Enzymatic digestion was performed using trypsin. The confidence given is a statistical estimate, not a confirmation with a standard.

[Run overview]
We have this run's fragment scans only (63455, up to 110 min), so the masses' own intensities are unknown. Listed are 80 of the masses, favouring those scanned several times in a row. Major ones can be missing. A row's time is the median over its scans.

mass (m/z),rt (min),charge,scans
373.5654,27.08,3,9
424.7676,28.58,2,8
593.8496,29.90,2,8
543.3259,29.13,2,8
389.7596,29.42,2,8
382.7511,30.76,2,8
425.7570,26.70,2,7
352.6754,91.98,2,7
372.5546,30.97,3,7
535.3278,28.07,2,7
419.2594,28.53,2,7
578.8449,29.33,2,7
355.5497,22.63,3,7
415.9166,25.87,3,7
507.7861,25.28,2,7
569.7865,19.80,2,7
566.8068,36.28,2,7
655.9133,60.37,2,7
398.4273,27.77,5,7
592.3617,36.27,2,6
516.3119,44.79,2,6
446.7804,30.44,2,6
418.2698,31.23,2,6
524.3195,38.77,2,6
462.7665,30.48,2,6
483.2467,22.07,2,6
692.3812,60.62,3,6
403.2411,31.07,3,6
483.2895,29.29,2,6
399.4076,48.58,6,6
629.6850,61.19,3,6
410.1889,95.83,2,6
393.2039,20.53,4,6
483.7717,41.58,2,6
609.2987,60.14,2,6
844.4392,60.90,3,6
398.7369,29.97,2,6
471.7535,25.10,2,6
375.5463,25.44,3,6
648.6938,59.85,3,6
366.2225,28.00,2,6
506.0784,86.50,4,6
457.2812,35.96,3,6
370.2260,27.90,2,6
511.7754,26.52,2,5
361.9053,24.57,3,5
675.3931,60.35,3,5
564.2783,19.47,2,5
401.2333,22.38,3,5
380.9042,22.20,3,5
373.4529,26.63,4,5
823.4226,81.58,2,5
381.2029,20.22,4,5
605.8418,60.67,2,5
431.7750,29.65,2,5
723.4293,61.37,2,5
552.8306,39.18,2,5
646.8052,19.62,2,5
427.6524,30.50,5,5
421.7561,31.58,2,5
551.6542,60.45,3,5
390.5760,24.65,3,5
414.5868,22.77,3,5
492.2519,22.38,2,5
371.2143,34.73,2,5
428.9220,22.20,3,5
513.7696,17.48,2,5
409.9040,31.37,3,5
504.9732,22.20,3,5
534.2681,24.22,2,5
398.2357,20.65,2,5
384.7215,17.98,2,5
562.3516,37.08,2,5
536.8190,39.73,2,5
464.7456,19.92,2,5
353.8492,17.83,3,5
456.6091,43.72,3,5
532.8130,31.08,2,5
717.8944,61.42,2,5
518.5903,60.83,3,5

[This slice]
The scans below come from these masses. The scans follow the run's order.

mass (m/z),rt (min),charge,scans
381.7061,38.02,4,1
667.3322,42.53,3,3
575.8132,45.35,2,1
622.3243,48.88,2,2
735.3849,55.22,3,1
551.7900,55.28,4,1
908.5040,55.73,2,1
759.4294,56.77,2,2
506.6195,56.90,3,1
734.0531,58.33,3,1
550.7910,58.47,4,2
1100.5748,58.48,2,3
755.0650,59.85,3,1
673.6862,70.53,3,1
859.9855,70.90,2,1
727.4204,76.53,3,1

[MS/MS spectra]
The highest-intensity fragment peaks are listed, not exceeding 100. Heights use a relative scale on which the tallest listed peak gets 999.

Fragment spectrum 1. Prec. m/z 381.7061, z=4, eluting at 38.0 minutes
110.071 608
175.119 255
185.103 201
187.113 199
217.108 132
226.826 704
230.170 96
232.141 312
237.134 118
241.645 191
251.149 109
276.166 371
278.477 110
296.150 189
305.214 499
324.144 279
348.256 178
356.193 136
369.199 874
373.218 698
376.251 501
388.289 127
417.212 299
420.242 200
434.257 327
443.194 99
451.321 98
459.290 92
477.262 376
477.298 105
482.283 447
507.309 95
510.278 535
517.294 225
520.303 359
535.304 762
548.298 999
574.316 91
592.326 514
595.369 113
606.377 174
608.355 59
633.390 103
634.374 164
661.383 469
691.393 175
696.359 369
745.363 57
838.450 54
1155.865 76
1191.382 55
Ion assignments:
175.119,y1
276.166,y2
373.218,y3
187.113,y3++
510.278,y4
696.359,y5
417.212,y6++
278.477,y6+++
376.251,b1
477.298,b2
592.326,b3
691.393,b4
356.193,y3-NH3
459.290,b2-H2O
574.316,b3-H2O
348.256,a1
110.071,Imm-H
305.214,whole tag
Top candidate: (tmtpro)-ATDVHWHPTR - very high
Another precursor seems to contribute: (tmtpro)-DGALLHGR (3+), giving y2 232.141, y3 369.199, b2 477.262, y4 482.283, b3 548.298, y5 595.369, b4 661.383

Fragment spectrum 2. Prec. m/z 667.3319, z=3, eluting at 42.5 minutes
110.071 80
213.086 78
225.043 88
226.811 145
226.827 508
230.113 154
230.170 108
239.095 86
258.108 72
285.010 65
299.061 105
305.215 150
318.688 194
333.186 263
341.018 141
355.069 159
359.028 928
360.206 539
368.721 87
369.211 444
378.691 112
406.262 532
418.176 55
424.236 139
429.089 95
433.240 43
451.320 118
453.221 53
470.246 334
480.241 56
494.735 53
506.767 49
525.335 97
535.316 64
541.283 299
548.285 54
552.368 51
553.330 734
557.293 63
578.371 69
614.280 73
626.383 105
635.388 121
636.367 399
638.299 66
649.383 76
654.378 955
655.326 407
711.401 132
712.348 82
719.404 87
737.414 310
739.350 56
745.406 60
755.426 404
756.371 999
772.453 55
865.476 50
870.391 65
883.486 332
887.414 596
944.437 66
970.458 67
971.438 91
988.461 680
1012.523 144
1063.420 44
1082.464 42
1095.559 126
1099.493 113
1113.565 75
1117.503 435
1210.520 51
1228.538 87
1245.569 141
Ion assignments:
333.186,y3
470.246,y4
541.283,y5
655.326,y6
756.371,y7
378.691,y7++
887.414,y8
988.461,y9
494.735,y9++
1117.503,y10
1245.569,y11
406.262,b1
553.330,b2
654.378,b3
755.426,b4
883.486,b5
1012.523,b6
1113.565,b7
453.221,y4-NH3
638.299,y6-NH3
739.350,y7-NH3
870.391,y8-NH3
970.458,y9-H2O
971.438,y9-NH3
1099.493,y10-H2O
1228.538,y11-NH3
614.280,y11-H2O++
535.316,b2-H2O
636.367,b3-H2O
737.414,b4-H2O
865.476,b5-H2O
1095.559,b7-H2O
525.335,a2
626.383,a3
230.113,internal-TQ
258.108,internal-QE
418.176,internal-MTNA
110.071,Imm-H
305.215,whole tag
Top candidate: (tmtpro)-TFTTQETMTNAHSAR - very high

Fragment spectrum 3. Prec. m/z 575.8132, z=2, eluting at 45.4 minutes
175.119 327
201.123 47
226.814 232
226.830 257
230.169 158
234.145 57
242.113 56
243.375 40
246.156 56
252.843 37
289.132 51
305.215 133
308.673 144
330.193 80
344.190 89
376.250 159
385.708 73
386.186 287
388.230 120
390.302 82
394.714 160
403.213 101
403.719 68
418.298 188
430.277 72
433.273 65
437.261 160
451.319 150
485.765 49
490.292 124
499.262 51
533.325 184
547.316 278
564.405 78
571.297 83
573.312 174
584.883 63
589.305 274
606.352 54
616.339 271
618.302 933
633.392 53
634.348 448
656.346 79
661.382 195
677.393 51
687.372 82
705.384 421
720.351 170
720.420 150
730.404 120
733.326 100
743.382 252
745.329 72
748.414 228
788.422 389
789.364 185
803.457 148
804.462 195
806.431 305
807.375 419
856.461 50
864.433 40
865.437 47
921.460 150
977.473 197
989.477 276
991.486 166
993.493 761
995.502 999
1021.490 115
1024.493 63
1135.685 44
Ion assignments:
175.119,y1
403.213,y3
618.302,y6
733.326,y7
418.298,b1
533.325,b2
661.382,b4
748.414,b5
289.132,y2-NH3
386.186,y3-NH3
730.404,b5-H2O
390.302,a1
633.392,a4
720.420,a5
305.215,whole tag
Top candidate: (tmtpro)-IDGASPMR - moderate
Another precursor seems to contribute: (tmtpro)-AGGGSATLSM(ox)GQAAAR (3+), giving y2 246.156, y4 388.230, b2 433.273, b3 490.292, b4 547.316, y6 573.312, b5 634.348, b6 705.384, b7 806.431, y8 807.375

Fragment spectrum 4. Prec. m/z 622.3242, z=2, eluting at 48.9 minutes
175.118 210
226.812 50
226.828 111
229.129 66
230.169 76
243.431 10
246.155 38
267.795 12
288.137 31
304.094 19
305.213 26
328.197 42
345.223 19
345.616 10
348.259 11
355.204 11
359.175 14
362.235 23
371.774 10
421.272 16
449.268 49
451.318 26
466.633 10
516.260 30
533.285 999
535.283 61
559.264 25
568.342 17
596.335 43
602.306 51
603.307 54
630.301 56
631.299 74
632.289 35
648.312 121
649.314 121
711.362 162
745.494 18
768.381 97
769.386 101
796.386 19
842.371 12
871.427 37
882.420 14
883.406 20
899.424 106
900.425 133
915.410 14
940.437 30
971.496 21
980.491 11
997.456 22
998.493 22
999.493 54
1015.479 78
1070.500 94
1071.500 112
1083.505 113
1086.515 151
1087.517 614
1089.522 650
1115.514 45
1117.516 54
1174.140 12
Ion assignments:
175.118,y1
246.155,y2
345.223,y3
533.285,y5
648.312,y6
882.420,y8
362.235,b1
449.268,b2
596.335,b3
711.362,b4
768.381,b5
899.424,b6
998.493,b7
229.129,y2-NH3
328.197,y3-NH3
516.260,y5-NH3
421.272,a2
568.342,a3
871.427,a6
288.137,internal-GMV
304.094,internal-N(deam)GM
359.175,internal-GMVA
305.213,whole tag
Top candidate: (tmtpro)-GSFN(deam)GMVAR - very high

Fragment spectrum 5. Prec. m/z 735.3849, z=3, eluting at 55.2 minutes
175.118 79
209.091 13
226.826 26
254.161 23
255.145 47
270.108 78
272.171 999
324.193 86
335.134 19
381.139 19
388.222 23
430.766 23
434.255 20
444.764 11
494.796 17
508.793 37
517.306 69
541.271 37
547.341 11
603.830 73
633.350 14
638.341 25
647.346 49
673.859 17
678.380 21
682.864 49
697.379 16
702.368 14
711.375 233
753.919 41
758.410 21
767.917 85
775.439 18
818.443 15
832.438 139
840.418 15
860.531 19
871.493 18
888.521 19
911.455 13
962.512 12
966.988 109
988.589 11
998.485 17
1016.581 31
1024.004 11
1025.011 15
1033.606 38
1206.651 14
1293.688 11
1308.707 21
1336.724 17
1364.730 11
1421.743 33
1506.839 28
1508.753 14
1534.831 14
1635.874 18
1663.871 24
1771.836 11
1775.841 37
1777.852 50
Ion assignments:
175.118,y1
272.171,y2
541.271,y5
840.418,y8
911.455,y9
998.485,y10
324.193,b3++
775.439,b4
388.222,b4++
888.521,b5
444.764,b5++
1016.581,b6
508.793,b6++
1206.651,b7
603.830,b7++
1293.688,b8
647.346,b8++
1364.730,b9
682.864,b9++
1421.743,b10
711.375,b10++
1534.831,b11
767.917,b11++
1663.871,b12
832.438,b12++
966.988,b15++
254.161,y2-H2O
255.145,y2-NH3
758.410,b4-NH3
871.493,b5-NH3
638.341,b8-H2O++
673.859,b9-H2O++
702.368,b10-H2O++
860.531,a5
988.589,a6
1336.724,a9
1506.839,a11
1635.874,a12
270.108,internal-PGD
Top candidate: (tmtpro)-RADQIQW(kyn)SAGIEPGDPR - high

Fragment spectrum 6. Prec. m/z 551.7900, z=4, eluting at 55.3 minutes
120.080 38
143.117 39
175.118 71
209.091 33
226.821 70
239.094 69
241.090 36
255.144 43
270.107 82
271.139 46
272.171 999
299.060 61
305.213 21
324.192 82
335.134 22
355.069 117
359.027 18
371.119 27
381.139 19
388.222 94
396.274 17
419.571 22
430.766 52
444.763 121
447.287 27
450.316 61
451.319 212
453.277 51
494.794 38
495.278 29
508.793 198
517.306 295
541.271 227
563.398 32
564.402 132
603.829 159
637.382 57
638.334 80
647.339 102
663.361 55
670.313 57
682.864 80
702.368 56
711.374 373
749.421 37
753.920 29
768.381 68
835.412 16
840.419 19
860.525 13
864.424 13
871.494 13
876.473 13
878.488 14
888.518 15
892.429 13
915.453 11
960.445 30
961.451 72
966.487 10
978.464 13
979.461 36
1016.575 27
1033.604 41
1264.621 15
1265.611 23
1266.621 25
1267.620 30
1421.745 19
The same neutral mass as scan 5, at another charge and at about the same time. Recurring here: that scan's b8++, b9++, b10, b10++, y1, y2, y5 and y8.
Ion assignments:
175.118,y1
272.171,y2
541.271,y5
271.139,y5++
670.313,y6
840.419,y8
324.192,b3++
388.222,b4++
888.518,b5
444.763,b5++
1016.575,b6
508.793,b6++
603.829,b7++
647.339,b8++
682.864,b9++
1421.745,b10
711.374,b10++
255.144,y2-NH3
871.494,b5-NH3
638.334,b8-H2O++
702.368,b10-H2O++
860.525,a5
270.107,internal-PGD
305.213,whole tag
Top candidate: (tmtpro)-RADQIQW(kyn)SAGIEPGDPR - high

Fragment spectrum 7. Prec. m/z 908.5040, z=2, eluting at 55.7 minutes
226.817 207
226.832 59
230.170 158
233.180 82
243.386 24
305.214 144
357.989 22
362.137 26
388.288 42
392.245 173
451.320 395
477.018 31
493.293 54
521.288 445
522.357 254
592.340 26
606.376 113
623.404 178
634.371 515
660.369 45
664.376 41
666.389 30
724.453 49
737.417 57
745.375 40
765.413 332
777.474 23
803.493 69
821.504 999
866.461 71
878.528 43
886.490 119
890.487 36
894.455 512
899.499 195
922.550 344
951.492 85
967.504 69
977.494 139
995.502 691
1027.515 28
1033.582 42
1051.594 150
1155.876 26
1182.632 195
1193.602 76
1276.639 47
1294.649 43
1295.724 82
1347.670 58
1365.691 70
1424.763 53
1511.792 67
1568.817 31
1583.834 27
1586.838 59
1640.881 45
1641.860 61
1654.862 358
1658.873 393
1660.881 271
Ion assignments:
451.320,y1
522.357,y2
623.404,y3
724.453,y4
821.504,y5
922.550,y6
1051.594,y7
1182.632,y8
1295.724,y9
1424.763,y10
392.245,b1
521.288,b2
634.371,b3
765.413,b4
894.455,b5
995.502,b6
1193.602,b8
1294.649,b9
1365.691,b10
803.493,y5-H2O
1033.582,y7-H2O
977.494,b6-H2O
1276.639,b9-H2O
1347.670,b10-H2O
493.293,a2
606.376,a3
737.417,a4
866.461,a5
967.504,a6
899.499,precursor-H2O++
362.137,internal-MET
305.214,whole tag
Top candidate: (tmtpro)-SEIMETPTTAK(tmtpro) - very high

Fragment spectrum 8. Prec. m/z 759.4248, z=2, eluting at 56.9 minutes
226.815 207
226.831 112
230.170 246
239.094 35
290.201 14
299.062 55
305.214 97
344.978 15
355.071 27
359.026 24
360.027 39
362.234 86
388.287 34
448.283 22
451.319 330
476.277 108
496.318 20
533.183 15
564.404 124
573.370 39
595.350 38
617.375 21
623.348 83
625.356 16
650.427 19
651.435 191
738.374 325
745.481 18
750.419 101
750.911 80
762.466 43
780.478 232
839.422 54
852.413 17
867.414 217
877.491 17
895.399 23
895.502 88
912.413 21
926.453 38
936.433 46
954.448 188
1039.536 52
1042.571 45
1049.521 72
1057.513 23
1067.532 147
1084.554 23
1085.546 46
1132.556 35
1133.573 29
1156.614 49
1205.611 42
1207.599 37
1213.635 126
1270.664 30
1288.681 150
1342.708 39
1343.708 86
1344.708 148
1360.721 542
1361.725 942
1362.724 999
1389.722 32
Ion assignments:
451.319,y1
564.404,y2
651.435,y3
780.478,y4
895.502,y5
1042.571,y6
1156.614,y7
362.234,b1
476.277,b2
623.348,b3
738.374,b4
867.414,b5
954.448,b6
1067.532,b7
762.466,y4-H2O
877.491,y5-H2O
936.433,b6-H2O
1049.521,b7-H2O
448.283,a2
595.350,a3
839.422,a5
926.453,a6
1039.536,a7
750.419,precursor-H2O++
750.911,precursor-NH3++
305.214,whole tag
Top candidate: (tmtpro)-GNFDESLK(tmtpro) - very high

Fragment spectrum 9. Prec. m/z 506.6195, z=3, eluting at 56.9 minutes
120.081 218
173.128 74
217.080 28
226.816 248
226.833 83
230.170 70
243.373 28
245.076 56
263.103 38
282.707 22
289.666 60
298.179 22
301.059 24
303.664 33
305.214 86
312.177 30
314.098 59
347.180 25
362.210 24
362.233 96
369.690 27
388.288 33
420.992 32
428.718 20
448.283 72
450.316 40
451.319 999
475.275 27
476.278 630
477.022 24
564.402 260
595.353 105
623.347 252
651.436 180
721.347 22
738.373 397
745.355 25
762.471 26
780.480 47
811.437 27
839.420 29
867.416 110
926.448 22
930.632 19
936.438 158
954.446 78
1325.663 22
Same neutral mass as scan 8, in a different charge state and at about the same time. Shared peaks include scan 8's b3, b4, b5, b6, y1, y2, y3 and y4.
Ion assignments:
451.319,y1
564.402,y2
282.707,y2++
651.436,y3
780.480,y4
362.233,b1
476.278,b2
623.347,b3
738.373,b4
867.416,b5
954.446,b6
762.471,y4-H2O
721.347,b4-NH3
936.438,b6-H2O
448.283,a2
595.353,a3
839.420,a5
926.448,a6
217.080,internal-ES
245.076,internal-DE
263.103,internal-FD
120.081,Imm-F
305.214,whole tag
Top candidate: (tmtpro)-GNFDESLK(tmtpro) - very high

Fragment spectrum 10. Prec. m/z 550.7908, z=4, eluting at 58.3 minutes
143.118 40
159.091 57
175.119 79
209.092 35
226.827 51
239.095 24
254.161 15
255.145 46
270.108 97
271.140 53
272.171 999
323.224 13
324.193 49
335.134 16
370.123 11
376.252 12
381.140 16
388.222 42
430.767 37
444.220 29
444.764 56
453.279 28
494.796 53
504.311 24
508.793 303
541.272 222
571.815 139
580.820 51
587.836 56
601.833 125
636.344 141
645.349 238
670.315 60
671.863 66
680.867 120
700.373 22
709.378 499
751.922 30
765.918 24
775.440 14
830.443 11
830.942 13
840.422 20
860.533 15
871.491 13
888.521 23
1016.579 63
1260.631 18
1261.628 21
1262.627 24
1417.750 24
Relative to scan 6, this peptide measures about 4.00 Da lighter. Recurring here: that scan's b6, b6++, y1, y2, y5, y5++, y6 and y8. Moved by the same mass, divided by the ion's charge: scan 6's b7++ to 601.833, b8++ to 645.349, b9++ to 680.867, b10 to 1417.750, b10++ to 709.378.
Ion assignments:
175.119,y1
272.171,y2
444.220,y4
541.272,y5
271.140,y5++
670.315,y6
840.422,y8
324.193,b3++
775.440,b4
388.222,b4++
888.521,b5
444.764,b5++
1016.579,b6
508.793,b6++
601.833,b7++
645.349,b8++
680.867,b9++
1417.750,b10
709.378,b10++
765.918,b11++
830.443,b12++
254.161,y2-H2O
255.145,y2-NH3
871.491,b5-NH3
636.344,b8-H2O++
671.863,b9-H2O++
700.373,b10-H2O++
270.108,internal-PGD
159.091,Imm-W
830.942,b12++ isotope
Top candidate: (tmtpro)-RADQIQWSAGIEPGDPR - high

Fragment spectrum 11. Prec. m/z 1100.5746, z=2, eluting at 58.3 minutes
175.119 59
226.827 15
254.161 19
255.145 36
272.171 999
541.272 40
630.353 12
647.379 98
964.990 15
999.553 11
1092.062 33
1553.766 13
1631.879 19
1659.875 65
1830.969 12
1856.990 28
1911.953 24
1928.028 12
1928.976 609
Ion assignments:
175.119,y1
272.171,y2
541.272,y5
1553.766,y14
647.379,b3
1659.875,b12
1928.976,b15
964.990,b15++
254.161,y2-H2O
255.145,y2-NH3
630.353,b3-NH3
999.553,b6-NH3
1911.953,b15-NH3
1631.879,a12
1092.062,precursor-NH3++
Top candidate: (tmtpro)-RADQIQWASGIEPGDPR - low; or (tmtpro)-RADQIQWSAGIEPGDPR - low
More than one sequence is compatible with the scan.

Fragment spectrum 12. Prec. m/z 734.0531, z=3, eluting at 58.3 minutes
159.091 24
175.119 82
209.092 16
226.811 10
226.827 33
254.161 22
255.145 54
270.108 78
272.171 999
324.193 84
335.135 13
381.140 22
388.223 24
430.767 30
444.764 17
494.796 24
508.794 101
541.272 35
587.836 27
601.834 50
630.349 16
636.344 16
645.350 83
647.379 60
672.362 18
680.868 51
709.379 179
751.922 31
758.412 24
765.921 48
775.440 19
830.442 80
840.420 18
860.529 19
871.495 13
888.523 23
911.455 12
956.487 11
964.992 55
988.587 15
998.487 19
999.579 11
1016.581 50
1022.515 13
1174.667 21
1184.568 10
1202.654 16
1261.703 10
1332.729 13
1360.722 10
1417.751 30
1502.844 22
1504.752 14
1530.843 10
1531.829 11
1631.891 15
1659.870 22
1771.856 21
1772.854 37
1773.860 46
The same neutral mass as scan 10, at another charge and at about the same time. Recurring here: scan 10's b10, b10++, b11++, b12++, y1, y2, y5 and y8.
Ion assignments:
175.119,y1
272.171,y2
541.272,y5
840.420,y8
911.455,y9
998.487,y10
1184.568,y11
647.379,b3
324.193,b3++
775.440,b4
388.223,b4++
888.523,b5
444.764,b5++
1016.581,b6
508.794,b6++
1202.654,b7
601.834,b7++
645.350,b8++
1360.722,b9
680.868,b9++
1417.751,b10
709.379,b10++
1530.843,b11
765.921,b11++
1659.870,b12
830.442,b12++
964.992,b15++
254.161,y2-H2O
255.145,y2-NH3
630.349,b3-NH3
758.412,b4-NH3
871.495,b5-NH3
636.344,b8-H2O++
956.487,b15-NH3++
860.529,a5
988.587,a6
1174.667,a7
1332.729,a9
1502.844,a11
1631.891,a12
270.108,internal-PGD
159.091,Imm-W
Top candidate: (tmtpro)-RADQIQWSAGIEPGDPR - very high

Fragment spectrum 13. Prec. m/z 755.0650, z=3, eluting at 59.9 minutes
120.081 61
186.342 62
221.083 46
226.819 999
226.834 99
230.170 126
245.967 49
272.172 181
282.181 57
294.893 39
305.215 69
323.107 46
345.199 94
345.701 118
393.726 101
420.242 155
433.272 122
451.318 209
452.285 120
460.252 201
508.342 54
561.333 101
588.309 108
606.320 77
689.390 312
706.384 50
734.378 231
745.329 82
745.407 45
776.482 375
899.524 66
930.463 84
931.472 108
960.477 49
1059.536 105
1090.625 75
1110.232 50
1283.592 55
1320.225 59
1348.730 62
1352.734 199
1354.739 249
Ion assignments:
460.252,y4
588.309,y5
930.463,y8
433.272,b1
561.333,b2
689.390,b3
899.524,b5
120.081,Imm-F
305.215,whole tag
931.472,y8 isotope
Top candidate: (tmtpro)-QQQPLASFQNEVQPSTR at M+1 - high

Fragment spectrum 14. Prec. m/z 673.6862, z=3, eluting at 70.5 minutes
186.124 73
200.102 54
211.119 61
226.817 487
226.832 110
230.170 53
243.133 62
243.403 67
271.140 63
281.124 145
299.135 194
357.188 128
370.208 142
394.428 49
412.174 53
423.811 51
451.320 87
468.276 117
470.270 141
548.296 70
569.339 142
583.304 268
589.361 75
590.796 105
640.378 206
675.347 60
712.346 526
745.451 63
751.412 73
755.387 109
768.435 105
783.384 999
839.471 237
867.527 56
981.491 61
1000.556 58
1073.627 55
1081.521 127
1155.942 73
Ion assignments:
357.188,y3
470.270,y4
569.339,y5
640.378,y6
768.435,y7
839.471,y8
468.276,b1
583.304,b2
712.346,b3
783.384,b4
751.412,y7-NH3
755.387,a4
200.102,internal-AQ
271.140,internal-AQA
281.124,internal-PSN-H2O
299.135,internal-PSN
370.208,internal-VAQA
Top candidate: (tmtpro)-YDEAPSNVAQAVIE(-h2o)AR - moderate

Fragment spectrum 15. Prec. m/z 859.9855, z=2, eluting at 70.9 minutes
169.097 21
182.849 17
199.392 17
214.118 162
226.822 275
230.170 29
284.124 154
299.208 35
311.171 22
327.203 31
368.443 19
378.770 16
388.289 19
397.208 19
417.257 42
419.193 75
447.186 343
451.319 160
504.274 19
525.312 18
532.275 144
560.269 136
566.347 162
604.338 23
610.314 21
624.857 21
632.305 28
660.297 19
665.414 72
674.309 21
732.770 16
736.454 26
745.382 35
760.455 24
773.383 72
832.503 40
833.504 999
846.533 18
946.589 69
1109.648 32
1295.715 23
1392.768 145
Ion assignments:
451.319,y1
566.347,y2
665.414,y3
736.454,y4
833.504,y5
946.589,y6
1109.648,y7
1295.715,y9
1392.768,y10
214.118,b3
327.203,b4
610.314,b7
773.383,b8
299.208,a4
745.382,a8
169.097,internal-PA
284.124,internal-PGE
397.208,internal-IPGE
447.186,internal-PGEY
560.269,internal-PGEYI
Top candidate: GGVIPGEYIPAVDK(tmtpro) - very high

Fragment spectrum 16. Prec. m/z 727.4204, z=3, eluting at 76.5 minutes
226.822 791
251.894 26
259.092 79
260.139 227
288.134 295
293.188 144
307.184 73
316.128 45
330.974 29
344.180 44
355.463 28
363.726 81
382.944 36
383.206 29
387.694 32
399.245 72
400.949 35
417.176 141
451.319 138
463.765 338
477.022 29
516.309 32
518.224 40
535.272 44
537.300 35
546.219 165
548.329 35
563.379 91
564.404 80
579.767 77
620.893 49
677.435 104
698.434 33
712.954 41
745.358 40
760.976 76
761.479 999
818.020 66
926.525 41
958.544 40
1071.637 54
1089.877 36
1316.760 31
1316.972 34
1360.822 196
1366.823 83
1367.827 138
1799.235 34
Ion assignments:
451.319,y1
564.404,y2
563.379,y4++
620.893,y5++
677.435,y6++
712.954,y7++
761.479,y8++
818.020,y9++
288.134,b2
417.176,b3
546.219,b4
260.139,a2
518.224,a4
259.092,internal-EE
316.128,internal-WE
Top candidate: TWEEIPALDK(tmtpro)ELK(tmtpro) - very high

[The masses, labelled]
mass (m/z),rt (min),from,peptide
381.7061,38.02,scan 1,(tmtpro)-ATDVHWHPTR
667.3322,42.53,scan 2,(tmtpro)-TFTTQETMTNAHSAR
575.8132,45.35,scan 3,(tmtpro)-IDGASPMR (uncertain)
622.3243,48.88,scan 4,(tmtpro)-GSFN(deam)GMVAR
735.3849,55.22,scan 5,(tmtpro)-RADQIQW(kyn)SAGIEPGDPR
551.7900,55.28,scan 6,(tmtpro)-RADQIQW(kyn)SAGIEPGDPR
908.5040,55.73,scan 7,(tmtpro)-SEIMETPTTAK(tmtpro)
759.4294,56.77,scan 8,(tmtpro)-GNFDESLK(tmtpro)
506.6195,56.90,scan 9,(tmtpro)-GNFDESLK(tmtpro)
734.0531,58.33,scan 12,(tmtpro)-RADQIQWSAGIEPGDPR
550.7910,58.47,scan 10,(tmtpro)-RADQIQWSAGIEPGDPR
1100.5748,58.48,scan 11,(tmtpro)-RADQIQWASGIEPGDPR (only a guess)
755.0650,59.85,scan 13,(tmtpro)-QQQPLASFQNEVQPSTR at M+1
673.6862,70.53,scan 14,(tmtpro)-YDEAPSNVAQAVIE(-h2o)AR (uncertain)
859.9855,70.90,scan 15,GGVIPGEYIPAVDK(tmtpro)
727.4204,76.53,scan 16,TWEEIPALDK(tmtpro)ELK(tmtpro)